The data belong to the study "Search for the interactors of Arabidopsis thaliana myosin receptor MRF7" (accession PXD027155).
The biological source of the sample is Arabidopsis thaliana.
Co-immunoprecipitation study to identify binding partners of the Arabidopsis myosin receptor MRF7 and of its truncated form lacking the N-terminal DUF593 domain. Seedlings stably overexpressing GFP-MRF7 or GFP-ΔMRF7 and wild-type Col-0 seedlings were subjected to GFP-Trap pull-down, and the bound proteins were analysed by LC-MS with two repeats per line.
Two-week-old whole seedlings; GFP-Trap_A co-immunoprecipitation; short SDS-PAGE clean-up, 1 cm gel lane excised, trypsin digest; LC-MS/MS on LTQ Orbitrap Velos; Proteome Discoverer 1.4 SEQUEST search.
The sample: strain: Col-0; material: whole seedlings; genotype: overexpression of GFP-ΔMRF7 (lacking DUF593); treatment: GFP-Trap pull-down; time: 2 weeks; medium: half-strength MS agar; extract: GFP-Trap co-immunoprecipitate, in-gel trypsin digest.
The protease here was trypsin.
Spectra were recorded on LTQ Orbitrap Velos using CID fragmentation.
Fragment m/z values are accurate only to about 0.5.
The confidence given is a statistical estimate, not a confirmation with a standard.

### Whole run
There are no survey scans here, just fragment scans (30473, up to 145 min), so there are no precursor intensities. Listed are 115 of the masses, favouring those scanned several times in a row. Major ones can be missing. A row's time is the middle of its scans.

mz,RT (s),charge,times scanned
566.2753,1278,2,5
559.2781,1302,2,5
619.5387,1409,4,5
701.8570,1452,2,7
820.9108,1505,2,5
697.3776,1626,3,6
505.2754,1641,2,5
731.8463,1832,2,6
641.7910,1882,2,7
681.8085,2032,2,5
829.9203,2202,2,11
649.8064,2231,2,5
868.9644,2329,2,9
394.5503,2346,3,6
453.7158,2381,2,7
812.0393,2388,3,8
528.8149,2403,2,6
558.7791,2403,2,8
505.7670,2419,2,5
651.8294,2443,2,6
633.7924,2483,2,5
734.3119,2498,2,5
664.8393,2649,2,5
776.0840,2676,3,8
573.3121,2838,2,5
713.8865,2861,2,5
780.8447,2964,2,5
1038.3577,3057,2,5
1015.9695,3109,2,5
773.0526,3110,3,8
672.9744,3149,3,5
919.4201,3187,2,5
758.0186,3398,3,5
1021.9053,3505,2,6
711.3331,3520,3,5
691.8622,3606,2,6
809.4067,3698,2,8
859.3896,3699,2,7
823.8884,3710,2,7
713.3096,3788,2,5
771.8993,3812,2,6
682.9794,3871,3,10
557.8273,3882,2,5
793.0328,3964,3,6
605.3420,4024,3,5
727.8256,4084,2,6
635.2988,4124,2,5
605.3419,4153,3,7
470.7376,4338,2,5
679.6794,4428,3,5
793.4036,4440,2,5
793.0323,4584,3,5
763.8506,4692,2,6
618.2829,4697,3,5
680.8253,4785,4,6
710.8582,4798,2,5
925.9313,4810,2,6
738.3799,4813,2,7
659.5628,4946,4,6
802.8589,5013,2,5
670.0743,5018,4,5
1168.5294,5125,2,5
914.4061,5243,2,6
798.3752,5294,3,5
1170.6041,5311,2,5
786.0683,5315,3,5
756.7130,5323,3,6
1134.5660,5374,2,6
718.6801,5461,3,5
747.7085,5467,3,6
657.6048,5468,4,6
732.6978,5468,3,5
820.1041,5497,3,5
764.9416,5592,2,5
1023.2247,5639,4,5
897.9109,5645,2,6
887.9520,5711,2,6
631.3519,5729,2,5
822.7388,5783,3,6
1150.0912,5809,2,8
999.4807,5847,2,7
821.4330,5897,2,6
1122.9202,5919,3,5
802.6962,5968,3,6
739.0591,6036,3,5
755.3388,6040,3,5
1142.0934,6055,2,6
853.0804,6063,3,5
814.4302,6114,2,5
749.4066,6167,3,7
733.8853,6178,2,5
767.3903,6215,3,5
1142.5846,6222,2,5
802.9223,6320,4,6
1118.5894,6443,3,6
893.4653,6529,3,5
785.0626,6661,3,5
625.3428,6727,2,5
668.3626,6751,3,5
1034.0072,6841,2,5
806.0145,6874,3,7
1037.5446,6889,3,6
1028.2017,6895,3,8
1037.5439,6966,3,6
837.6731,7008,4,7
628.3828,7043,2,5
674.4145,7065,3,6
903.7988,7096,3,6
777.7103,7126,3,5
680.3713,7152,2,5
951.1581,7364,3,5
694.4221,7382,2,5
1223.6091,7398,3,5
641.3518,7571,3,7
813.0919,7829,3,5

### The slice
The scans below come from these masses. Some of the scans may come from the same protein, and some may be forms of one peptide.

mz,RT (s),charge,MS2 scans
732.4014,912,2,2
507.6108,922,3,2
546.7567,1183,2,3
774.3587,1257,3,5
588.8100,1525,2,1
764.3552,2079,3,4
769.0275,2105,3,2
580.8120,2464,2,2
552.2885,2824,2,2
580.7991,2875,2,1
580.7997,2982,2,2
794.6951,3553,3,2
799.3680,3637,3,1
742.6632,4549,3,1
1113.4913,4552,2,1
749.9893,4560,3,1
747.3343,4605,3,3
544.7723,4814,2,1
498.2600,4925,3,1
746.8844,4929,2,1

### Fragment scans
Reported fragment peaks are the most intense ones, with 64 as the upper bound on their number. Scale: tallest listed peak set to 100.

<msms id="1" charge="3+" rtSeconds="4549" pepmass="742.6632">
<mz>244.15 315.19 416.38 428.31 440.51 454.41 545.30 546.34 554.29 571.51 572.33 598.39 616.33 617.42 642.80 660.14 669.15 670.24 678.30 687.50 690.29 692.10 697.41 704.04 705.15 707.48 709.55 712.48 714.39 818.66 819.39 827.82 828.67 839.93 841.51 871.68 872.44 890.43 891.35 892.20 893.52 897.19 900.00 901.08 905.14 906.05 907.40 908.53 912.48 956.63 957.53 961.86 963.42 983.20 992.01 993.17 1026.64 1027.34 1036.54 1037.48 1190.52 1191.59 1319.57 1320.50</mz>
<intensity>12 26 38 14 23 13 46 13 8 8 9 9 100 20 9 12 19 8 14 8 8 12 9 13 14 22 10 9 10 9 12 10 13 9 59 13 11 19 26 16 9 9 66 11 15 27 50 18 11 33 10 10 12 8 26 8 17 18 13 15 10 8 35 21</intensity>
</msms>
Best match: DQALGSC[+57.0215]SANDAEYQAELQR (99%)
Protein: GTD-binding domain-containing protein (At2g24140, A0A1P8AZT2)
Fragment ions: y(5) (616.33) | y(16)^2 (900.00) | b(16)^2 (841.51) | y(7) (907.40) | y(4) (545.30) | y(3) (416.38) | b(13) (1319.57) | y(17)^2 (956.63) | b(17)^2 (906.05) | y(18)^2 (992.01) | b(3) (315.19) | b(13)+i (1320.50) | y(5)+i (617.42) | b(9) (890.43) | y(11)^2 (669.15) | y(7)+i (908.53) | b(19)^2 (1026.64) | b(4) (428.31) | y(15)^2 (871.68) | y(8) (1036.54) | y(4)+i (546.34) | y(7)^2 (454.41) | b(2) (244.15) | b(8) (819.39) | b(7)-H2O (714.39) | y(14)^2 (827.82) | b(12) (1190.52) | b(6) (572.33) | y(5)-H2O (598.39) | b(6)-H2O or y(9)^2 (554.29) | b(12)+i (1191.59) | y(18)-H2O^2 (983.20)

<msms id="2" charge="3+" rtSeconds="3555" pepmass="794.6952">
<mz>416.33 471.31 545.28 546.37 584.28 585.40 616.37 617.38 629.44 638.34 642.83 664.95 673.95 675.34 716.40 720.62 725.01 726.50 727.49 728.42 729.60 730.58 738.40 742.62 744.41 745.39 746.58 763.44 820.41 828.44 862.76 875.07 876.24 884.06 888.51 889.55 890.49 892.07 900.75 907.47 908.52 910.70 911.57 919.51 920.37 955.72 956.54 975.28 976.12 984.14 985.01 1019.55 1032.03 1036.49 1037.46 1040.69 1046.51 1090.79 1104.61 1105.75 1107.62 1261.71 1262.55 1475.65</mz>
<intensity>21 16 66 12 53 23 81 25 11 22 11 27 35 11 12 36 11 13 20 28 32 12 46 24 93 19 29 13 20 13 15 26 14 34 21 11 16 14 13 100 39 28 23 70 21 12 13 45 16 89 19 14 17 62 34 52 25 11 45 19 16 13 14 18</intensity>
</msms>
Compared with scan 1, the neutral mass is about 156.10 Da heavier. The peaks in common include scan 1's y(3), y(4), y(5), y(7), y(8) and y(17)^2. Shifted by that mass: scan 1's b(3) to 471.31 (b(4) here), b(4) to 584.28 (b(5) here), b(6) to 728.42 (b(7) here), b(9) to 1046.51 (b(10) here), b(13) to 1475.65 (b(14) here).
Best match: RDQALGSC[+57.0215]SANDAEYQAELQR (99%)
Protein: GTD-binding domain-containing protein (At2g24140, A0A1P8AZT2)
Fragment ions: y(7) (907.47) | y(6) (744.41) | b(18)^2 (984.14) | y(5) (616.37) | b(17)^2 (919.51) | y(4) (545.28) | y(8) (1036.49) | b(5) (584.28) | b(19)^2 (1040.69) | b(14)^2 (738.40) | b(20)^2 (1104.61) | y(7)+i (908.52) | b(13)^2 (673.95) | b(16)^2 (884.06) | y(8)+i (1037.46) | b(7) (728.42) | b(13)-H2O^2 (664.95) | b(16)-H2O^2 (875.07) | b(10) (1046.51) | y(5)+i (617.38) | b(5)+i (585.40) | b(12)^2 (638.34) | y(3) (416.33) | b(8) (888.51) | y(6)+i (745.39) | b(14) (1475.65) | b(4) (471.31) | y(7)-NH3 (890.49) | y(9) (1107.62) | y(17)^2 (956.54) | y(4)+i (546.37) | b(12)-H2O^2 (629.44) | b(8)+i (889.55)

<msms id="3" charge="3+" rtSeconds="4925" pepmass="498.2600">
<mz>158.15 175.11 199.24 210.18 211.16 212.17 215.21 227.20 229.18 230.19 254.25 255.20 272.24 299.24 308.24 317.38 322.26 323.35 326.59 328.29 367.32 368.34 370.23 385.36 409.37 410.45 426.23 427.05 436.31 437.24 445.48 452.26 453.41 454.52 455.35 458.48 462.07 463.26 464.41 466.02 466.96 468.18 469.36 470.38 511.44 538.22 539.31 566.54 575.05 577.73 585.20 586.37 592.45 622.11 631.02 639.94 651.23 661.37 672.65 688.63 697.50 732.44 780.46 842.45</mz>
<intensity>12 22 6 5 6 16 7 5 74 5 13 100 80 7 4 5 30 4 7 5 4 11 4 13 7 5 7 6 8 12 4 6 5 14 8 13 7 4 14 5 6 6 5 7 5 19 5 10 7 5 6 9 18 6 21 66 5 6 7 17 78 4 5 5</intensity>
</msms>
Best match: VDEQLKELTDFR (99%)
Protein: GTD-binding domain-containing protein (At2g24140, A0A1P8AZT2)
Fragment ions: y(11)^2 (697.50) | y(10)^2 (639.94) | y(2) (322.26) | y(1) (175.11) | y(10)-H2O^2 (631.02) | y(4) (538.22) | y(3) (437.24) | y(1)-NH3 (158.15) | y(9)-H2O^2 (566.54) | b(10)^2 (586.37) | b(2) (215.21) | b(5) (585.20) | y(6) (780.46) | y(8)^2 (511.44) | b(7) (842.45) | y(4)+i (539.31)

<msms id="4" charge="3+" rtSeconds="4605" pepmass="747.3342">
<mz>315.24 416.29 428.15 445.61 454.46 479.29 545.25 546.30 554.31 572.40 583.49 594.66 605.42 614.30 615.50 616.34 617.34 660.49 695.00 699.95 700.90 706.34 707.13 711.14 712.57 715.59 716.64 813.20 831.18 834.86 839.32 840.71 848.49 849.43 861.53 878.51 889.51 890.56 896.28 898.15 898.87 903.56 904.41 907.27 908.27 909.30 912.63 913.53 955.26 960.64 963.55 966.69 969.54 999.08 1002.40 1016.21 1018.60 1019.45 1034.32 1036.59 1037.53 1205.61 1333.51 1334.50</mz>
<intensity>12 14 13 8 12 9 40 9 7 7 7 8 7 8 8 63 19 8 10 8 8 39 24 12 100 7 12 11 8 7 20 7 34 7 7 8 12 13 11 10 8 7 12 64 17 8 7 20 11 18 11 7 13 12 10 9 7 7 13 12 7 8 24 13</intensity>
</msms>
Best match: no confident match

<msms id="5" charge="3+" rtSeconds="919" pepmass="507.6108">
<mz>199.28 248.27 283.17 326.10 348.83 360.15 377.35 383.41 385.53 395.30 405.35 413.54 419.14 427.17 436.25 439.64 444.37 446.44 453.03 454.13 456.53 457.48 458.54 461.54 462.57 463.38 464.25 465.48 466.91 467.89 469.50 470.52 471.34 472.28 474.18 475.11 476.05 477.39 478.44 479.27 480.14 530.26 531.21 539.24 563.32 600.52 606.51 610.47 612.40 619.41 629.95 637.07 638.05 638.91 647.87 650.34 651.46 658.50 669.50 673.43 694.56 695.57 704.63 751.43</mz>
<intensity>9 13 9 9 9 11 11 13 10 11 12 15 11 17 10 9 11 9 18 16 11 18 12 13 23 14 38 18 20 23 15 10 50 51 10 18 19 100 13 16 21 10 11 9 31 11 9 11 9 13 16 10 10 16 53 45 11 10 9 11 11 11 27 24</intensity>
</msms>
Best match: ILKQE[+57.0215]TTSVSETK (60%) or ILK[+57.0215]QETTSVSETK (5%) or [+57.0215]-ILKQETTSVSETK (5%)
Protein: GTD-binding domain-containing protein (At2g24140, A0A1P8AZT2), if the peptide is right
Fragment ions (first sequence): y(11)^2 (647.87) | y(6) (650.34) | y(4) (464.25) | y(5) (563.32) | y(12)^2 (704.63) | y(7) (751.43) | y(2) (248.27) | y(6)+i (651.46) | b(7)^2 (436.25) | b(5) (669.50)

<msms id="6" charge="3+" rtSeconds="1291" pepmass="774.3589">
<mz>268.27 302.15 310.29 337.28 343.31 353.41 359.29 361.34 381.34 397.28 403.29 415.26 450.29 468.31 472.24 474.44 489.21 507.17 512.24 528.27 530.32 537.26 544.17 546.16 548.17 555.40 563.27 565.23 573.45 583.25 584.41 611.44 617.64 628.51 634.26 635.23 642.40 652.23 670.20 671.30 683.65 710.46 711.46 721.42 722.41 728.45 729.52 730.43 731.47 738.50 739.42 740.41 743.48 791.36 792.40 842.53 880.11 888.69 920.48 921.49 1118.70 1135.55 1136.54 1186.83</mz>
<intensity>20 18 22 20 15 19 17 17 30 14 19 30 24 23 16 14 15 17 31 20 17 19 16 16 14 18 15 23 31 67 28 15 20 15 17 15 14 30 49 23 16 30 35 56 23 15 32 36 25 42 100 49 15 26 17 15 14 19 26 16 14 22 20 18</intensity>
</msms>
Best match: C[+57.0215]NKE[+14.0157]PAQTSGVSQENM[+15.9949]NLQR (25%) or C[+57.0215]NK[+14.0157]EPAQTSGVSQENM[+15.9949]NLQR (15%)
Protein: GTD-binding domain-containing protein (At2g24140, A0A1P8AZT2), if the peptide is right
Fragment ions (first sequence): y(19)^3 (721.42) | y(4)-H2O (512.24) | y(6) (791.36) | y(7) (920.48) | y(9) (1135.55) | b(4)-H2O (528.27) | y(16)^2 (888.69) | b(3) (403.29) | y(4) (530.32) | y(6)+i (792.40) | b(4) (546.16) | b(8)^2 (472.24) | y(7)+i (921.49) | b(10)^2 (544.17) | b(12)-H2O^2 (628.51) | b(7) (842.53)

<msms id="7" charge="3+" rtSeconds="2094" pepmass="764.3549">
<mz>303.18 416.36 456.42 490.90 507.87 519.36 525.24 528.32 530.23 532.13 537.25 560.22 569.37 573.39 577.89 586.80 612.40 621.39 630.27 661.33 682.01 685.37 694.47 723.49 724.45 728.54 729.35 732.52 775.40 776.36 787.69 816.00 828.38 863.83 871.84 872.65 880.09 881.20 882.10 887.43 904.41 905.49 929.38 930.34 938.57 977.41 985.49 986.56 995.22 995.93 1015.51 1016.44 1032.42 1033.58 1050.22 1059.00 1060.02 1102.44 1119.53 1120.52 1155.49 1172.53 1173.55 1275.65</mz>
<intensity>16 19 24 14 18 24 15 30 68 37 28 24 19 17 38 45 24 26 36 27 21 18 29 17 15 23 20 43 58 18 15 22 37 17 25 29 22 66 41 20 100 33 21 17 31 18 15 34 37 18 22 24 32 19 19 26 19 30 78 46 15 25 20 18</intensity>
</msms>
Best match: C[+57.0215]NKEPAQTSGVSQENMNLQR (99%)
Protein: GTD-binding domain-containing protein (At2g24140, A0A1P8AZT2)
Fragment ions: y(7) (904.41) | y(9) (1119.53) | y(4) (530.23) | b(16)^2 (881.20) | y(6) (775.40) | y(9)+i (1120.52) | b(11)^2 (586.80) | y(13)^2 (732.52) | b(11)-H2O^2 (577.89) | b(18)^2 (995.22) | b(4) (532.13) | b(7) (828.38) | b(12)^2 (630.27) | y(7)+i (905.49) | y(8) (1032.42) | b(17)^2 (938.57) | b(10)-H2O^2 (528.32) | y(9)-NH3 (1102.44) | b(13)^2 (694.47) | b(10)^2 (537.25) | y(5) (661.33) | b(19)^2 (1059.00) | b(12)-H2O^2 (621.39) | b(11) (1172.53) | b(9) (1016.44) | y(9)^2 (560.22) | b(15)^2 (816.00) | b(8) (929.38) | y(12)^2 (682.01) | y(7)-NH3 (887.43) | b(11)+i (1173.55) | y(8)+i (1033.58) | y(3) (416.36) | y(6)+i (776.36) | b(13)-H2O^2 (685.37) | y(11) (1275.65) | y(13)-H2O^2 (723.49) | y(2) (303.18)

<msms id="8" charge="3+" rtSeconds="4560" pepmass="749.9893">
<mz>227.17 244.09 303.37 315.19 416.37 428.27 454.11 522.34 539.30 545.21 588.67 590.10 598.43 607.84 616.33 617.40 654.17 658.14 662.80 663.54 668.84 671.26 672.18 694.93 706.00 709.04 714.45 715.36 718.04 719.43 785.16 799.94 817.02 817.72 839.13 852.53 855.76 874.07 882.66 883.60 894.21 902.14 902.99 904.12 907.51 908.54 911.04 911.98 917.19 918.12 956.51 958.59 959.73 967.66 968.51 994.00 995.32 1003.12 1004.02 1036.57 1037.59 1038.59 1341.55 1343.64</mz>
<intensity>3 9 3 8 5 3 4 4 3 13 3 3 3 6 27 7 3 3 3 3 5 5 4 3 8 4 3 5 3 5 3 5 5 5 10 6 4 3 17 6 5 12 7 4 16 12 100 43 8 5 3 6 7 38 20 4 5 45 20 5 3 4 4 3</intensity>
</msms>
Compared with scan 1, this peptide measures about 21.98 Da heavier. Shared peaks include scan 1's b(2), b(3), b(4), y(3), y(4), y(5), y(7) and y(8). Moved by the same mass, divided by the ion's charge: that scan's b(16)^2 to 852.53, y(14)^2 to 839.13, y(15)^2 to 882.66, y(16)^2 to 911.04, y(17)^2 to 967.66.
Best match: DQALGSC[+57.0215]SANDAEYQAELQR with a sodium ion in place of a proton (+21.982 Da); the site is not settled (90%)
Protein: GTD-binding domain-containing protein (At2g24140, A0A1P8AZT2)
Fragment ions: y(16)^2 (911.04) | y(18)^2 (1003.12) | y(17)^2 (967.66) | y(5) (616.33) | y(15)^2 (882.66) | y(7) (907.51) | y(4) (545.21) | y(16)-H2O^2 (902.14) | y(7)+i (908.54) | y(14)^2 (839.13) | b(2) (244.09) | b(3) (315.19) | y(5)+i (617.40) | b(16)^2 (852.53) | y(3) (416.37) | b(15)^2 (817.02) | y(8) (1036.57) | b(4) (428.27) | y(2) (303.37)

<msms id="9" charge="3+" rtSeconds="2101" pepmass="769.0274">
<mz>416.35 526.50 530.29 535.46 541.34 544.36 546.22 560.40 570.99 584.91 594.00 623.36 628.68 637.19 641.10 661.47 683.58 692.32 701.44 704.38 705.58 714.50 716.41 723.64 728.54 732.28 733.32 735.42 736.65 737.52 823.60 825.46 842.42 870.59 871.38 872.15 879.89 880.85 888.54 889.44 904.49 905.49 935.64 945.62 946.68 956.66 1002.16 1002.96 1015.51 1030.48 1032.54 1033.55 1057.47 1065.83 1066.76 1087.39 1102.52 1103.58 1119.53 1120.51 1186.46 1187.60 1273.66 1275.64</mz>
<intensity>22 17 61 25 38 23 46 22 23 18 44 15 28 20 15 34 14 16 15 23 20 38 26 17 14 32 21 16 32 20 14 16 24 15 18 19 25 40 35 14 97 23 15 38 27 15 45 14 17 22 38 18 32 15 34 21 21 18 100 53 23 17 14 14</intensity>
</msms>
Compared with scan 7, the neutral mass is about 14.02 Da heavier. Shared peaks include scan 7's y(4), y(5), y(7), y(8), y(9), y(9)^2, y(11) and y(13)^2. Moved by the same mass, divided by the ion's charge: that scan's b(4) to 546.22, b(7) to 842.42, b(9) to 1030.48, b(10)^2 to 544.36, b(11)^2 to 594.00.
Best match: C[+71.0371]NKEPAQTSGVSQENMNLQR (65%)
Protein: GTD-binding domain-containing protein (At2g24140, A0A1P8AZT2), if the peptide is right
Fragment ions: y(9) (1119.53) | y(7) (904.49) | y(4) (530.29) | y(9)+i (1120.51) | b(4) (546.22) | b(18)^2 (1002.16) | b(11)^2 (594.00) | y(16)^2 (880.85) | b(17)^2 (945.62) | y(8) (1032.54) | b(6) (714.50) | b(16)^2 (888.54) | y(5) (661.47) | y(13)^2 (732.28) | b(10)-H2O^2 (535.46) | b(7) (842.42) | b(10)^2 (544.36) | y(7)+i (905.49) | y(9)^2 (560.40) | b(9) (1030.48) | y(3) (416.35) | y(9)-NH3 (1102.52) | b(11)-H2O^2 (584.91) | y(8)+i (1033.55) | y(9)-NH3+i (1103.58) | y(8)-NH3 (1015.51) | b(13)-H2O^2 (692.32) | b(13)^2 (701.44) | b(12) (1273.66) | y(11) (1275.64)

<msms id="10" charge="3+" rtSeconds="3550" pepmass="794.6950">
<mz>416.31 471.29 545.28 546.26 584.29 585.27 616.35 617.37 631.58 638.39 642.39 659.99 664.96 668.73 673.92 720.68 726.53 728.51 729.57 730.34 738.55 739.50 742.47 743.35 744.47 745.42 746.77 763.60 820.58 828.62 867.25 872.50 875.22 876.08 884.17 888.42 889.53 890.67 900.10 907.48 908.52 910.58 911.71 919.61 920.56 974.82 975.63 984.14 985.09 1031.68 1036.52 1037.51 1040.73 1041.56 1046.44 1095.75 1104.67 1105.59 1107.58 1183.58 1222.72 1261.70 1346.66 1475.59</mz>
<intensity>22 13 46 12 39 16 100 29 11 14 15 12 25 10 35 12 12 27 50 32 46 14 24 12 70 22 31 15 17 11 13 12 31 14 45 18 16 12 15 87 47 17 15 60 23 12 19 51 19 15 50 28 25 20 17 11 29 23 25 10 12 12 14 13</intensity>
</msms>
The same precursor as scan 2 and at about the same time. The peaks in common include that scan's b(19)^2, y(3), y(4), y(5), y(6), y(7), y(8) and y(9).
Best match: RDQALGSC[+57.0215]SANDAEYQAELQR (99%)
Protein: GTD-binding domain-containing protein (At2g24140, A0A1P8AZT2)
Fragment ions: y(5) (616.35) | y(7) (907.48) | y(6) (744.47) | b(17)^2 (919.61) | b(18)^2 (984.14) | y(8) (1036.52) | y(7)+i (908.52) | b(14)^2 (738.55) | y(4) (545.28) | b(16)^2 (884.17) | b(5) (584.29) | b(13)^2 (673.92) | y(5)+i (617.37) | b(20)^2 or y(20)-H2O^2 (1104.67) | y(8)+i (1037.51) | b(7) (728.51) | b(13)-H2O^2 (664.96) | y(9) (1107.58) | b(19)^2 (1040.73) | y(3) (416.31) | y(6)+i (745.42) | b(8) (888.42) | b(17)-H2O^2 (910.58) | b(10) (1046.44) | b(5)+i (585.27) | y(16)^2 (900.10) | b(19)-H2O^2 (1031.68) | b(12)^2 (638.39) | b(13) (1346.66) | b(14) (1475.59) | b(4) (471.29) | y(4)+i (546.26) | y(11)-H2O^2 (659.99) | y(10) (1222.72) | y(11)^2 (668.73)

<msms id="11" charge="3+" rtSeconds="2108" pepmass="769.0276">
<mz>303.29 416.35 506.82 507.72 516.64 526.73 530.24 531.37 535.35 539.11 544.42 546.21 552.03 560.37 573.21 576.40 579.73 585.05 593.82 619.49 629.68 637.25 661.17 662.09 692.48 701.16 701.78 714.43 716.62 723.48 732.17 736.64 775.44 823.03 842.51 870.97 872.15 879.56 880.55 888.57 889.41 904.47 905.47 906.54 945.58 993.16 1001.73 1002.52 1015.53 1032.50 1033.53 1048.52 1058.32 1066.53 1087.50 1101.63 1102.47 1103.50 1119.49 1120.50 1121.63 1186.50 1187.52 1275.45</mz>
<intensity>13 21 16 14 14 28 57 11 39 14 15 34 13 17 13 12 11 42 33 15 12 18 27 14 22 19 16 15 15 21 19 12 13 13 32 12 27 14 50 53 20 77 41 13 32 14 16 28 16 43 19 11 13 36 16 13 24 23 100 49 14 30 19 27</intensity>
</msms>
Against scan 7, this peptide measures about 14.02 Da heavier. The peaks in common include that scan's y(3), y(4), y(6), y(7), y(8), y(9), y(9)^2 and y(11). Shifted by that mass, divided by the ion's charge: scan 7's b(4) to 546.21, b(10)^2 to 544.42, b(11) to 1186.50, b(11)^2 to 593.82, b(12)^2 to 637.25.
Best match: C[+71.0371]NKEPAQTSGVSQENMNLQR (70%)
Protein: GTD-binding domain-containing protein (At2g24140, A0A1P8AZT2), if the peptide is right
Fragment ions: y(9) (1119.49) | y(7) (904.47) | y(4) (530.24) | b(16)^2 (888.57) | y(16)^2 (880.55) | y(9)+i (1120.50) | y(8) (1032.50) | y(7)+i (905.47) | b(10)-H2O^2 (535.35) | b(4) (546.21) | b(11)^2 (593.82) | b(17)^2 (945.58) | b(11) (1186.50) | y(11) (1275.45) | y(9)-NH3 (1102.47) | b(13)-H2O^2 (692.48) | y(3) (416.35) | y(13)-H2O^2 (723.48) | b(13)^2 (701.16) | b(11)+i (1187.52) | y(8)+i (1033.53) | b(12)^2 (637.25) | y(9)^2 (560.37) | b(10) (1087.50) | b(10)^2 (544.42) | b(6) (714.43) | b(16)-H2O^2 (879.56) | b(18)-H2O^2 (993.16) | y(2) (303.29) | b(15)^2 or y(15)-H2O^2 (823.03) | y(6) (775.44) | y(4)+i (531.37)

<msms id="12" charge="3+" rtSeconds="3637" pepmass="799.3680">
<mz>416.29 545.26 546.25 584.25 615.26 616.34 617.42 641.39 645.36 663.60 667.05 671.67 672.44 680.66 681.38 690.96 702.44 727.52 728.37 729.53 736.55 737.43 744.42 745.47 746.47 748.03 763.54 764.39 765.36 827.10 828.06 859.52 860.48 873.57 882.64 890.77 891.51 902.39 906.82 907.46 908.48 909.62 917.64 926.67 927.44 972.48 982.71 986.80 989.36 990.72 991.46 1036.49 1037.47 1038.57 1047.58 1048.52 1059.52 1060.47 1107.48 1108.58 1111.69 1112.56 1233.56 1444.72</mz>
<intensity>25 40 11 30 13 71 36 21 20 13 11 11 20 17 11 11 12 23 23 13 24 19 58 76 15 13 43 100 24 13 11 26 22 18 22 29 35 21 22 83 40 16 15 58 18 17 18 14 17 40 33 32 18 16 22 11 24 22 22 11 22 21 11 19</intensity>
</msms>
Compared with scan 2, this peptide measures about 14.02 Da heavier. Recurring here: that scan's b(5), y(3), y(4), y(5), y(6), y(7), y(8) and y(9). Shifted by that mass, divided by the ion's charge: that scan's b(8) to 902.39, b(12)^2 to 645.36, b(13)^2 to 680.66, b(14)^2 to 745.47, b(16)^2 to 890.77.
Best match: RDQALGSC[+71.0371]SANDAEYQAELQR (90%)
Protein: GTD-binding domain-containing protein (At2g24140, A0A1P8AZT2)
Fragment ions: y(7) (907.46) | b(14)^2 (745.47) | y(5) (616.34) | b(17)^2 (926.67) | y(6) (744.42) | y(7)+i (908.48) | y(4) (545.26) | b(18)^2 (990.72) | y(5)+i (617.42) | y(8) (1036.49) | b(5) (584.25) | b(16)^2 (890.77) | y(3) (416.29) | b(14)-H2O^2 (736.55) | b(19)^2 (1047.58) | y(9) (1107.48) | b(20)^2 or y(20)-H2O^2 (1111.69) | y(16)^2 (906.82) | b(6) (641.39) | b(8) (902.39) | b(12)^2 (645.36) | y(8)+i (1037.47) | b(9) (989.36) | b(13)^2 (680.66) | b(17)-H2O^2 (917.64) | b(15)^2 (827.10) | y(13)^2 (748.03) | y(9)+i (1108.58) | y(4)+i (546.25)

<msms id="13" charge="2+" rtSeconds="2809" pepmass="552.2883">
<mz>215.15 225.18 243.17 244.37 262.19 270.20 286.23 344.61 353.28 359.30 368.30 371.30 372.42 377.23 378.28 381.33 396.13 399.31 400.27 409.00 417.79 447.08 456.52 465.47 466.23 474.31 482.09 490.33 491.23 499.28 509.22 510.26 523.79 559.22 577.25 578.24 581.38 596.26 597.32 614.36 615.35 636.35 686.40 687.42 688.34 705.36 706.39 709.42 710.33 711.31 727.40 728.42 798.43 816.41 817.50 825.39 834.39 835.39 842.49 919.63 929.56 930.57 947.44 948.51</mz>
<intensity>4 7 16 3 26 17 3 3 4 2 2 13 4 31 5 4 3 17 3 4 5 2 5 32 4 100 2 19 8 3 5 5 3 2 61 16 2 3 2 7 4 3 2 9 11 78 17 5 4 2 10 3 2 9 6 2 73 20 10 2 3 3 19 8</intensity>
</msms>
Best match: GVIEQSLDSR (99%)
Protein: GTD-binding domain-containing protein (At2g24140, A0A1P8AZT2)
Fragment ions: y(8)^2 (474.31) | y(6) (705.36) | y(7) (834.39) | y(5) (577.25) | y(3) (377.23) | y(2) (262.19) | y(7)+i (835.39) | y(4) (490.33) | y(8) (947.44) | b(4) (399.31) | b(3) (270.20) | y(6)+i (706.39) | y(5)+i (578.24) | a(4) (371.30) | y(6)-NH3 (688.34) | b(8) (842.49) | b(7) (727.40) | y(6)-H2O (687.42) | y(7)-H2O (816.41) | y(8)+i (948.51) | y(4)+i (491.23) | b(6) (614.36) | b(7)-H2O (709.42) | b(5)-H2O (509.22) | y(7)^2 (417.79) | y(3)+i (378.28) | y(6)^2 (353.28) | b(4)-H2O (381.33) | b(6)-H2O (596.26) | b(4)+i (400.27) | a(5) (499.28) | y(8)-NH3 (930.57) | b(7)+i (728.42) | y(9)^2 (523.79) | b(8)-NH3 (825.39)

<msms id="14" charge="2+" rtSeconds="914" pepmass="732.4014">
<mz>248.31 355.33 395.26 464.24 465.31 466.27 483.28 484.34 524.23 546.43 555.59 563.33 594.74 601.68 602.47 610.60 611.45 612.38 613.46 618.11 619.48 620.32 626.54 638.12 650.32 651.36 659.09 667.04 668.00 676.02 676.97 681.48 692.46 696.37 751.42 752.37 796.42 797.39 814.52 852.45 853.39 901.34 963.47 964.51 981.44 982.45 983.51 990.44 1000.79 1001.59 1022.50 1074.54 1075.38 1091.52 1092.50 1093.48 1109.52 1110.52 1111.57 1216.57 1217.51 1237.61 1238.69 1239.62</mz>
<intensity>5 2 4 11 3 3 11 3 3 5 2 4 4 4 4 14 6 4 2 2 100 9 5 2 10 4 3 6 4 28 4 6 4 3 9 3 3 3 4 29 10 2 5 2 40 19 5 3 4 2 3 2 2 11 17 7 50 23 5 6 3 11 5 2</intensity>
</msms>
Best match: ILKQETTSVSETK (99%)
Protein: GTD-binding domain-containing protein (At2g24140, A0A1P8AZT2)
Fragment ions: y(11)^2 (619.48) | y(10) (1109.52) | y(9) (981.44) | y(8) (852.45) | y(12)^2 (676.02) | y(10)+i (1110.52) | y(9)+i (982.45) | y(10)-NH3 (1092.50) | y(11)-H2O^2 (610.60) | y(4) (464.24) | y(11) (1237.61) | b(4) (483.28) | y(10)-H2O (1091.52) | y(6) (650.32) | y(8)+i (853.39) | y(7) (751.42) | y(10)-NH3+i (1093.48) | b(11) (1216.57) | y(11)+i (1238.69) | y(9)-H2O (963.47) | b(5) (612.38) | y(5) (563.33) | y(6)+i (651.36) | b(7) (814.52) | y(7)+i (752.37) | b(7)-NH3 (797.39) | b(11)+i (1217.51) | b(7)-H2O (796.42) | b(4)+i (484.34) | b(6)-NH3 (696.37) | b(8) (901.34) | b(3) (355.33) | b(5)+i (613.46)

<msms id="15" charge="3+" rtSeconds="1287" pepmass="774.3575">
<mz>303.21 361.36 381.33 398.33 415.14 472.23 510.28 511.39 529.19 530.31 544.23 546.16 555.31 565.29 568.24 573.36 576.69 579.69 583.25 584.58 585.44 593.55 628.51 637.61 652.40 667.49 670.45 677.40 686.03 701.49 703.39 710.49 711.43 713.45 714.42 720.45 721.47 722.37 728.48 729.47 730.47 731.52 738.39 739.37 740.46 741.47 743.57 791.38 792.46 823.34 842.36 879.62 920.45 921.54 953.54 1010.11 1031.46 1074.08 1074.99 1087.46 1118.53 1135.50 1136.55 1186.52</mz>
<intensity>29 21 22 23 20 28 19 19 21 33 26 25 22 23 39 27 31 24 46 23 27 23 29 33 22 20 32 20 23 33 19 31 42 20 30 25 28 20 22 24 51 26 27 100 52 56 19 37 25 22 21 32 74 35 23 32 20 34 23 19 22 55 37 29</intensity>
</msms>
Relative to scan 7, the neutral mass is about 30.01 Da heavier. The peaks in common include that scan's y(2) and y(4). Shifted by that mass, divided by the ion's charge: scan 7's b(18)^2 to 1010.11.
Best match: C[+71.0371]NKEPAQTSGVSQENM[+15.9949]NLQR (70%)
Protein: GTD-binding domain-containing protein (At2g24140, A0A1P8AZT2), if the peptide is right
Fragment ions: y(7) (920.45) | y(9) (1135.50) | y(9)^2 (568.24) | y(6) (791.38) | y(9)+i (1136.55) | y(7)+i (921.54) | y(19)^2 or b(19)^2 (1074.08) | y(4) (530.31) | b(12)^2 (637.61) | b(13)^2 (701.49) | b(18)^2 (1010.11) | b(6) (714.42) | b(12)-H2O^2 (628.51) | b(11) (1186.52) | y(2) (303.21) | b(8)^2 (472.23) | b(10)^2 (544.23) | b(4) (546.16) | b(15)^2 (823.34) | y(9)-NH3 (1118.53) | b(4)-NH3 (529.19) | b(7) (842.36) | y(5) (677.40) | y(8)-NH3 (1031.46) | b(10) (1087.46)

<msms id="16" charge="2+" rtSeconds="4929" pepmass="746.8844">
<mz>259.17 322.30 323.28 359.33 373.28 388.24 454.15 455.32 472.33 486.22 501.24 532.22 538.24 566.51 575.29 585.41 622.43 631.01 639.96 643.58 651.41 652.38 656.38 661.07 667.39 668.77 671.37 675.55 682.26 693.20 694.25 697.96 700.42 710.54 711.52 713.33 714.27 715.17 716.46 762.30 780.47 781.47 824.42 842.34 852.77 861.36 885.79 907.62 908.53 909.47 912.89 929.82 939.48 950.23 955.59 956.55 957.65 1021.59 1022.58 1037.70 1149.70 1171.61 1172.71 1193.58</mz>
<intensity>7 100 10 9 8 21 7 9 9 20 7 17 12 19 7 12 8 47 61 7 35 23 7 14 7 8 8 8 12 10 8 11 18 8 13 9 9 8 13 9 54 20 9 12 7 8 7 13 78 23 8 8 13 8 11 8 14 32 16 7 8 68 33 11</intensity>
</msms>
The same neutral mass as scan 3, in a different charge state and at about the same time. The peaks in common include scan 3's b(5), b(7), y(2), y(4), y(6) and y(10)^2.
Best match: VDEQLKELTDFR (99%)
Protein: GTD-binding domain-containing protein (At2g24140, A0A1P8AZT2)
Fragment ions: y(2) (322.30) | y(7) (908.53) | b(10) (1171.61) | y(10)^2 (639.96) | y(6) (780.47) | y(10)-H2O^2 (631.01) | y(5) (651.41) | b(10)+i (1172.71) | y(8) (1021.59) | y(7)+i (909.47) | y(6)+i (781.47) | y(8)+i (1022.58) | b(5) (585.41) | b(7) (842.34) | y(4) (538.24) | b(8) (955.59) | b(6) (713.33) | b(4) (472.33) | b(7)-H2O (824.42) | y(9) (1149.70) | b(8)+i (956.55) | b(4)-H2O (454.15) | y(9)^2 (575.29)

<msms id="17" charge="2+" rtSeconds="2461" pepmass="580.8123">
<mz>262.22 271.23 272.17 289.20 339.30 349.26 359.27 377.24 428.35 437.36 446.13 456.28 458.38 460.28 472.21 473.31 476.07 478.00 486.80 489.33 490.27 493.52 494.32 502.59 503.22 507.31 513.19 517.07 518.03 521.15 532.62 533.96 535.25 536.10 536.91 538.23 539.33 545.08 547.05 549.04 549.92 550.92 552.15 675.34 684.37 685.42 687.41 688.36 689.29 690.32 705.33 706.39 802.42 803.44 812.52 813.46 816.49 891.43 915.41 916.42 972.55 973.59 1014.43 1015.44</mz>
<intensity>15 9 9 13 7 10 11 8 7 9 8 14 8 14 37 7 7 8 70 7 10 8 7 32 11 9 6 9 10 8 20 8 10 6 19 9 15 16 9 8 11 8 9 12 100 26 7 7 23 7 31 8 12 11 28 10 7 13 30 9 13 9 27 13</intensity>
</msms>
Best match: GMC[+57.0215]KPDLLVK (99%)
Protein: GTD-binding domain-containing protein (At2g24140, A0A1P8AZT2)
Fragment ions: y(6) (684.37) | y(8)^2 (486.80) | y(4) (472.21) | b(8) (915.41) | y(7) (812.52) | b(9) (1014.43) | y(6)+i (685.42) | b(6) (689.29) | b(9)+i (1015.44) | y(8) (972.55) | b(7) (802.42) | y(3) (359.27) | y(7)+i (813.46) | b(8)+i (916.42) | y(8)+i (973.59) | b(8)^2 (458.38) | y(4)+i (473.31) | b(6)+i (690.32)

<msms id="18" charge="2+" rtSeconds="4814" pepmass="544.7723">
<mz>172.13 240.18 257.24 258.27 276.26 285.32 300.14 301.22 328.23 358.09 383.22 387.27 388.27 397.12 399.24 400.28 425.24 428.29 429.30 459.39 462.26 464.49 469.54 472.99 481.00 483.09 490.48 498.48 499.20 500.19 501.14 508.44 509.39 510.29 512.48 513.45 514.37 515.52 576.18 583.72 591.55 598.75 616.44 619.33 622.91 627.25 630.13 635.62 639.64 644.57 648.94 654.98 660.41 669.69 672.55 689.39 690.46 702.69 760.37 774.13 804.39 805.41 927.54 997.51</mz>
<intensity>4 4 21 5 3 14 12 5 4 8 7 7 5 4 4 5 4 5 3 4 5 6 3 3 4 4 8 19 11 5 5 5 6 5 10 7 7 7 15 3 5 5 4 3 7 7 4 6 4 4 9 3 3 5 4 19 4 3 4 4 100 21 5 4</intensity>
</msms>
Best match: [+57.0215]-NLDLNWEK (85%)
Protein: GTD-binding domain-containing protein (At2g24140, A0A1P8AZT2)
Fragment ions: y(6) (804.39) | y(6)+i (805.41) | a(2) (257.24) | y(5) (689.39) | y(4) (576.18) | b(2) (285.32) | b(3)-NH3 (383.22) | b(5) (627.25) | y(3) (462.26) | b(3) (400.28) | b(1) (172.13) | y(5)+i (690.46) | y(2) (276.26)

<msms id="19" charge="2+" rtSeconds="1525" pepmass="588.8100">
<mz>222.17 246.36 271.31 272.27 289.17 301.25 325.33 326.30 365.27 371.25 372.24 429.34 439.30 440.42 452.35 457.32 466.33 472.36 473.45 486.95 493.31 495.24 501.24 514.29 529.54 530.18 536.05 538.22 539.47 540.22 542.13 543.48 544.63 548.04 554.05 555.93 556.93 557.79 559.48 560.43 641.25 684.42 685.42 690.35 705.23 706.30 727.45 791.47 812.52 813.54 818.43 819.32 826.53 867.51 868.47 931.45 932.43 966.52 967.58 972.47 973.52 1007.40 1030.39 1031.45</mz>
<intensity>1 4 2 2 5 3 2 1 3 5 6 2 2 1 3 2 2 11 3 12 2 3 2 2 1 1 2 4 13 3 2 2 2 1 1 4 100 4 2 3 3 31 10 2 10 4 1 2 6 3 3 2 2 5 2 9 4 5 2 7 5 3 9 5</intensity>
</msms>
Relative to scan 17, this peptide measures about 16.00 Da heavier. Recurring here: scan 17's y(4), y(6), y(7), y(8) and y(8)^2. Moved by the same mass: that scan's b(6) to 705.23, b(7) to 818.43, b(8) to 931.45, b(9) to 1030.39.
Best match: GM[+15.9949]C[+57.0215]KPDLLVK (99%)
Protein: GTD-binding domain-containing protein (At2g24140, A0A1P8AZT2)
Fragment ions: y(6) (684.42) | y(8)^2 (486.95) | y(4) (472.36) | y(6)+i (685.42) | b(6) (705.23) | b(8) (931.45) | b(9) (1030.39) | y(8) (972.47) | y(7) (812.52) | b(9)+i (1031.45) | y(8)+i (973.52) | b(8)+i (932.43) | b(6)+i (706.30) | y(7)+i (813.54) | b(7) (818.43) | y(9)^2 (560.43) | y(4)+i (473.45) | b(7)+i (819.32)

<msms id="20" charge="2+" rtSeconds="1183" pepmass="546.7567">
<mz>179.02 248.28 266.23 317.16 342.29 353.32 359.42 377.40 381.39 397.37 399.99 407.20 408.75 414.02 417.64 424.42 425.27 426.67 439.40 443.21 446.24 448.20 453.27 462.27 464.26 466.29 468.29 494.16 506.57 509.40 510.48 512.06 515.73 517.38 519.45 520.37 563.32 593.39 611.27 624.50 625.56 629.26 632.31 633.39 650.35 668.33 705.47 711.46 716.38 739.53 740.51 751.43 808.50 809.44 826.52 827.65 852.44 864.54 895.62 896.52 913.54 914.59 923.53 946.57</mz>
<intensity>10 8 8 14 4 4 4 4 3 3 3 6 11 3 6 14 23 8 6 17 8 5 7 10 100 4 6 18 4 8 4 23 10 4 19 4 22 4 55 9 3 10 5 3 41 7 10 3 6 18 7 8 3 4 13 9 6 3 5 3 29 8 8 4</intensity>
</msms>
Against scan 14, this peptide measures about 371.29 Da lighter. Recurring here: scan 14's y(4), y(5), y(6), y(7) and y(8). Shifted by that mass: scan 14's b(7) to 443.21 (b(4) here).
Best match: [-17.0265]-QETTSVSETK (99%)
Protein: GTD-binding domain-containing protein (At2g24140, A0A1P8AZT2)
Fragment ions: y(4) (464.26) | b(6)-H2O (611.27) | y(6) (650.35) | b(4)-H2O (425.27) | y(5) (563.32) | b(4) (443.21) | b(6) (629.26) | y(4)-H2O (446.24) | y(2) (248.28) | y(7) (751.43) | y(8) (852.44) | b(7) (716.38) | y(6)-H2O (632.31) | b(9) (946.57) | b(3) (342.29)

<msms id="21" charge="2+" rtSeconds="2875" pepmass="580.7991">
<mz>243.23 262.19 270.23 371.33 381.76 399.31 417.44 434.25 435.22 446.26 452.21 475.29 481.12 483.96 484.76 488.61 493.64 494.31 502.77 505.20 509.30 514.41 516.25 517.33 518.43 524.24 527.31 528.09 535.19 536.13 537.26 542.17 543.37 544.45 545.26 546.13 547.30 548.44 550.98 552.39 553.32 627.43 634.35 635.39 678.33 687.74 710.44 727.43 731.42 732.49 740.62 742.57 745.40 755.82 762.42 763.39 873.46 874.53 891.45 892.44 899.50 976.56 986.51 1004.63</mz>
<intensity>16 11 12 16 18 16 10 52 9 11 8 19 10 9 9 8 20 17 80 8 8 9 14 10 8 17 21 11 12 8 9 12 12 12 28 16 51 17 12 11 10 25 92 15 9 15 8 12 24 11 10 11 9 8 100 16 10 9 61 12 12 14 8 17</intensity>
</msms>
Compared with scan 13, the neutral mass is about 57.02 Da heavier. Recurring here: that scan's b(3), b(4), b(7) and y(2). Shifted by that mass: that scan's b(8) to 899.50, y(3) to 434.25, y(4) to 547.30, y(5) to 634.35, y(6) to 762.42.
Best match: GVIEQSLD[+57.0215]SR (90%)
Protein: GTD-binding domain-containing protein (At2g24140, A0A1P8AZT2)
Fragment ions: y(6) (762.42) | y(5) (634.35) | y(8)^2 (502.77) | y(7) (891.45) | y(3) (434.25) | y(4) (547.30) | b(5) (527.31) | y(6)^2 (381.76) | y(8) (1004.63) | y(4)+i (548.44) | a(4) (371.33) | b(4) (399.31) | y(6)+i (763.39) | y(5)+i (635.39) | b(8) (899.50) | b(7) (727.43) | b(3) (270.23) | y(7)+i (892.44) | y(9)^2 (552.39) | y(2) (262.19) | y(7)^2 (446.26) | y(7)-H2O (873.46) | y(3)+i (435.22) | y(6)-NH3 (745.40) | b(9) (986.51) | b(7)-NH3 (710.44) | b(5)-H2O (509.30)

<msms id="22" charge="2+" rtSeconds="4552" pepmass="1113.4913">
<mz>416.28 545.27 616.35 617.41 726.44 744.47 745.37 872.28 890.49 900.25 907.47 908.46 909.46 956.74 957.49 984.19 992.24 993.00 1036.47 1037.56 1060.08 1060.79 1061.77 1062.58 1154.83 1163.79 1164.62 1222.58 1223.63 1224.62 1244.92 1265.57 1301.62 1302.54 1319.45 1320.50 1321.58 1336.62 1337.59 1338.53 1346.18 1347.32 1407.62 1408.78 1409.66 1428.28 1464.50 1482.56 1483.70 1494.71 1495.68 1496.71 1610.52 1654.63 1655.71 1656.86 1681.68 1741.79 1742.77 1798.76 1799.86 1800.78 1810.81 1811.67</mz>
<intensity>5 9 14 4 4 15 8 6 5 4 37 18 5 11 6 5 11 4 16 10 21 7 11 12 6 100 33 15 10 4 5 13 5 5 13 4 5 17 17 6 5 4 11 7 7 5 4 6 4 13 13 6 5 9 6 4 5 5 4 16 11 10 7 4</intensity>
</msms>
The same neutral mass as scan 1, at another charge and at about the same time. Recurring here: scan 1's b(13), y(3), y(4), y(5), y(7), y(8), y(17)^2 and y(18)^2.
Best match: DQALGSC[+57.0215]SANDAEYQAELQR (99%)
Protein: GTD-binding domain-containing protein (At2g24140, A0A1P8AZT2)
Fragment ions: y(7) (907.47) | y(7)+i (908.46) | y(11)+i (1337.59) | y(11) (1336.62) | y(16) (1798.76) | y(8) (1036.47) | y(6) (744.47) | y(10) (1222.58) | y(5) (616.35) | b(13) (1319.45) | y(13) (1494.71) | y(13)+i (1495.68) | y(18)^2 (992.24) | y(17)^2 (956.74) | y(12) (1407.62) | y(16)+i (1799.86) | y(8)+i (1037.56) | y(10)+i (1223.63) | y(14) (1654.63) | y(4) (545.27) | y(6)+i (745.37) | b(17) (1810.81) | y(12)+i (1408.78) | b(9)-H2O (872.28) | y(14)+i (1655.71) | b(14) (1482.56) | b(15) (1610.52) | b(16) (1681.68) | y(3) (416.28) | y(15) (1741.79) | b(13)-NH3 (1302.54) | b(13)-H2O (1301.62) | y(5)+i (617.41) | b(17)+i (1811.67) | b(14)-H2O (1464.50) | y(6)-H2O (726.44) | b(14)+i (1483.70) | y(15)+i (1742.77) | b(13)+i (1320.50)

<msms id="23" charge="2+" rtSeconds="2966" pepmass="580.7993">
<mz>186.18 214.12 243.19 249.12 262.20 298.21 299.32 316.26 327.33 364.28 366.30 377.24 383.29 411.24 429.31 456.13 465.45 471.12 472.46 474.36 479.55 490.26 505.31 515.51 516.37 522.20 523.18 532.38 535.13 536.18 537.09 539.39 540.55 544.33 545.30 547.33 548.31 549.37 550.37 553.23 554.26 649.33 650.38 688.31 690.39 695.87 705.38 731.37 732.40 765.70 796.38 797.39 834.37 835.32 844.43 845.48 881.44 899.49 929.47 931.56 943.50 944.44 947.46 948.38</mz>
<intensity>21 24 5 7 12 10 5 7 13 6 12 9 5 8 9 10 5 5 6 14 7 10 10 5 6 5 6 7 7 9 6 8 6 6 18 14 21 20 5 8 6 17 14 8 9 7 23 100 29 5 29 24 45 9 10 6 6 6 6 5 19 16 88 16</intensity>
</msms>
Relative to scan 13, the neutral mass is about 57.02 Da heavier. The peaks in common include that scan's y(2), y(3), y(4), y(6), y(7), y(8) and y(8)^2. Moved by the same mass: that scan's b(3) to 327.33, b(4) to 456.13, b(8) to 899.49.
Best match: [+57.0215]-GVIEQSLDSR (65%)
Protein: GTD-binding domain-containing protein (At2g24140, A0A1P8AZT2), if the peptide is right
Fragment ions: y(8) (947.46) | y(7) (834.37) | b(2) (214.12) | y(6) (705.38) | a(2) (186.18) | y(8)+i (948.38) | y(8)^2 (474.36) | b(3) (327.33) | y(2) (262.20) | b(4) (456.13) | y(4) (490.26) | y(3) (377.24) | y(7)+i (835.32) | y(6)-NH3 (688.31) | b(8) (899.49) | b(8)-H2O (881.44) | y(8)-H2O (929.47)

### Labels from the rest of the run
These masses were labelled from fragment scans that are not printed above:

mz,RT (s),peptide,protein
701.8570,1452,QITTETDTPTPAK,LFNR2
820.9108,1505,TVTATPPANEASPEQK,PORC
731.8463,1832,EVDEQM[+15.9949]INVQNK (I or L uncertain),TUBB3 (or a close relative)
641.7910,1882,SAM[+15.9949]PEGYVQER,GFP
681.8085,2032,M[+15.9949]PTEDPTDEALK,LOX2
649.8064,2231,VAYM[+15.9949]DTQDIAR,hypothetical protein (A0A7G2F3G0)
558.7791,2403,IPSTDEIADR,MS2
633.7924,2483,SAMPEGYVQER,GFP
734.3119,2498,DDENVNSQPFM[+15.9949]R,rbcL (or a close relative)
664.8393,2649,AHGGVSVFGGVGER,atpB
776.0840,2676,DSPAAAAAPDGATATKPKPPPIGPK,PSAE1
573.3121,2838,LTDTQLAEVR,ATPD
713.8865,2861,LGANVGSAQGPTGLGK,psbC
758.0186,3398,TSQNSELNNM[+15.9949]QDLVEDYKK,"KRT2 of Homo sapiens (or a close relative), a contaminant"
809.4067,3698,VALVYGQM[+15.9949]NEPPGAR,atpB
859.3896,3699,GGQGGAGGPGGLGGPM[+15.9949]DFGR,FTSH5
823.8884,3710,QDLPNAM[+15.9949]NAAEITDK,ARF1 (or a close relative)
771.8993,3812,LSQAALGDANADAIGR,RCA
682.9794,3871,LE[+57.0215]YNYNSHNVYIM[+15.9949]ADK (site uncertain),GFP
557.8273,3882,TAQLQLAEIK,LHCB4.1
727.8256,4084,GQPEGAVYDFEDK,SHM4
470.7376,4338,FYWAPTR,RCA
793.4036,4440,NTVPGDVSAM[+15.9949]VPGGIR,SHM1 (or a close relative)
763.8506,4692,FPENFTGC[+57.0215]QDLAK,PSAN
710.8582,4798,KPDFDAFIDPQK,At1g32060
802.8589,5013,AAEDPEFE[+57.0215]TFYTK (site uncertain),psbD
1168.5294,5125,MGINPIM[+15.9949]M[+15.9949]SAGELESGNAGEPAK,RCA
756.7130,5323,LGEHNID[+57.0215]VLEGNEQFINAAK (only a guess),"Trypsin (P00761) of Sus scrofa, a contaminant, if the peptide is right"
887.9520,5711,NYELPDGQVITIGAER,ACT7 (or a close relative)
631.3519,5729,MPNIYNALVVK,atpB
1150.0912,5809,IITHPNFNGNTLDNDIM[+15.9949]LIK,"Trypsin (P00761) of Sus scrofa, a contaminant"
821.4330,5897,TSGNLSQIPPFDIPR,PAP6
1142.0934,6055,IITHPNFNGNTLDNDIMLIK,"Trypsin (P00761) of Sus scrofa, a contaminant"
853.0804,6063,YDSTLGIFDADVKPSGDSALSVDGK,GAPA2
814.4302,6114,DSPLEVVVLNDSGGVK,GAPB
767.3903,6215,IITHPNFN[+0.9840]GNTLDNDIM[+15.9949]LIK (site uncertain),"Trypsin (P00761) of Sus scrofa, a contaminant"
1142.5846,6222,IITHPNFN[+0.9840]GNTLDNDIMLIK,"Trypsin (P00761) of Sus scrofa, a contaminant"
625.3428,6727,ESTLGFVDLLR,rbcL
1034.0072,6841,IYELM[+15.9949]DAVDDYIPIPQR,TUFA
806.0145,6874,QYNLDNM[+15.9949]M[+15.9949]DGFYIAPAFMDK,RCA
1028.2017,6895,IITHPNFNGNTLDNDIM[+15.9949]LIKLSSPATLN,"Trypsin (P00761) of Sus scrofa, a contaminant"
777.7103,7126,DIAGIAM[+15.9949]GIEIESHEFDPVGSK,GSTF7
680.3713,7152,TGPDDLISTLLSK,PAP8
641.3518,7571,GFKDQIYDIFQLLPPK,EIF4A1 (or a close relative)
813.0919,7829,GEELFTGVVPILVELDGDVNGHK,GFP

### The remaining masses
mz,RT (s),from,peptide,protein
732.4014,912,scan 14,ILKQETTSVSETK,GTD-binding domain-containing protein (A0A1P8AZT2)
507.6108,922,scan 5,ILKQE[+57.0215]TTSVSETK (uncertain),"GTD-binding domain-containing protein (A0A1P8AZT2), if the peptide is right"
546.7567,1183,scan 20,[-17.0265]-QETTSVSETK,GTD-binding domain-containing protein (A0A1P8AZT2)
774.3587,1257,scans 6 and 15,C[+71.0371]NKEPAQTSGVSQENM[+15.9949]NLQR (uncertain),"GTD-binding domain-containing protein (A0A1P8AZT2), if the peptide is right"
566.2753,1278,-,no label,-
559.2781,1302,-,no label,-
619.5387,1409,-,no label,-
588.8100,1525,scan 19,GM[+15.9949]C[+57.0215]KPDLLVK,GTD-binding domain-containing protein (A0A1P8AZT2)
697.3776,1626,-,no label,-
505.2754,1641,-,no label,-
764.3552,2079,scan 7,C[+57.0215]NKEPAQTSGVSQENMNLQR,GTD-binding domain-containing protein (A0A1P8AZT2)
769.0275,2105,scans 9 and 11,C[+71.0371]NKEPAQTSGVSQENMNLQR (uncertain),"GTD-binding domain-containing protein (A0A1P8AZT2), if the peptide is right"
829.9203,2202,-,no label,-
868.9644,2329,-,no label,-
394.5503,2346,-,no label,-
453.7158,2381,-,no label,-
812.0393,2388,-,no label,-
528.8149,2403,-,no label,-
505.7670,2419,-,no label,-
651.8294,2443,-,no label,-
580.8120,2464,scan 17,GMC[+57.0215]KPDLLVK,GTD-binding domain-containing protein (A0A1P8AZT2)
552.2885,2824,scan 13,GVIEQSLDSR,GTD-binding domain-containing protein (A0A1P8AZT2)
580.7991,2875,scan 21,GVIEQSLD[+57.0215]SR,GTD-binding domain-containing protein (A0A1P8AZT2)
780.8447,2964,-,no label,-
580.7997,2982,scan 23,[+57.0215]-GVIEQSLDSR (uncertain),"GTD-binding domain-containing protein (A0A1P8AZT2), if the peptide is right"
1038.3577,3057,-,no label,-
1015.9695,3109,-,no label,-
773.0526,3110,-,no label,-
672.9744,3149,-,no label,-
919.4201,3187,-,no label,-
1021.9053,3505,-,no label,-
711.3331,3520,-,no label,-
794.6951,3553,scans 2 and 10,RDQALGSC[+57.0215]SANDAEYQAELQR,GTD-binding domain-containing protein (A0A1P8AZT2)
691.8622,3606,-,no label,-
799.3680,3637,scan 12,RDQALGSC[+71.0371]SANDAEYQAELQR,GTD-binding domain-containing protein (A0A1P8AZT2)
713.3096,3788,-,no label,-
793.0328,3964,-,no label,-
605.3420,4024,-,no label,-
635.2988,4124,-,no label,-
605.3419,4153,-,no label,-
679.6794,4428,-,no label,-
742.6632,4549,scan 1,DQALGSC[+57.0215]SANDAEYQAELQR,GTD-binding domain-containing protein (A0A1P8AZT2)
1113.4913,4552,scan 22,DQALGSC[+57.0215]SANDAEYQAELQR,GTD-binding domain-containing protein (A0A1P8AZT2)
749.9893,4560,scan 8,DQALGSC[+57.0215]SANDAEYQAELQR with a sodium ion in place of a proton (+21.982 Da) (unlocalised),GTD-binding domain-containing protein (A0A1P8AZT2)
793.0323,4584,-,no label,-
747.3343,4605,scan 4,no label,-
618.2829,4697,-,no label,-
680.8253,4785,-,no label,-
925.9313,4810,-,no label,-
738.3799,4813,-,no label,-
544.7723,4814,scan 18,[+57.0215]-NLDLNWEK,GTD-binding domain-containing protein (A0A1P8AZT2)
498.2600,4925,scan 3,VDEQLKELTDFR,GTD-binding domain-containing protein (A0A1P8AZT2)
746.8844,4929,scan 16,VDEQLKELTDFR,GTD-binding domain-containing protein (A0A1P8AZT2)
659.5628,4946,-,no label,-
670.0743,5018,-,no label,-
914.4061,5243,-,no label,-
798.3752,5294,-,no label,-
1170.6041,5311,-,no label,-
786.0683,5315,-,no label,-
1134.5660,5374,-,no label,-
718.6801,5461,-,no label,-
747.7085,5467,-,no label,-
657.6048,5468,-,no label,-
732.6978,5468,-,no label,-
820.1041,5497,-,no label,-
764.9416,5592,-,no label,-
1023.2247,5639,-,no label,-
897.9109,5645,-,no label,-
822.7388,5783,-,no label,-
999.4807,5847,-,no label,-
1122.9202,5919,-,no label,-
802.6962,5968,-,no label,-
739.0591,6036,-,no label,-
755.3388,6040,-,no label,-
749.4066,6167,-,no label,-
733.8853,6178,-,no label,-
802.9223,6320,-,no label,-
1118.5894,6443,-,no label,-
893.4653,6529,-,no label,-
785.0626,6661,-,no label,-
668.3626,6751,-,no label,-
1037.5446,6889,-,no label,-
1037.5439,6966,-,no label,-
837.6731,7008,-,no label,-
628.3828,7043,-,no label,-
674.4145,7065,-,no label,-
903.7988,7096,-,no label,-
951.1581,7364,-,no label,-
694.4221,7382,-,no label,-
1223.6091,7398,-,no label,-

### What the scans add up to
- Scans 1, 2, 3, 7, 8, 10, 12, 13, 14, 16, 17, 18, 19, 20, 21 and 22: 9 peptides of GTD-binding domain-containing protein (At2g24140, A0A1P8AZT2). These scans cover residues 151-160, 166-173, 177-188, 197-209, 214-223, 240-260 and 273-292 of its 324 residues. Scans 5, 6, 9, 11, 15 and 23 may belong here too.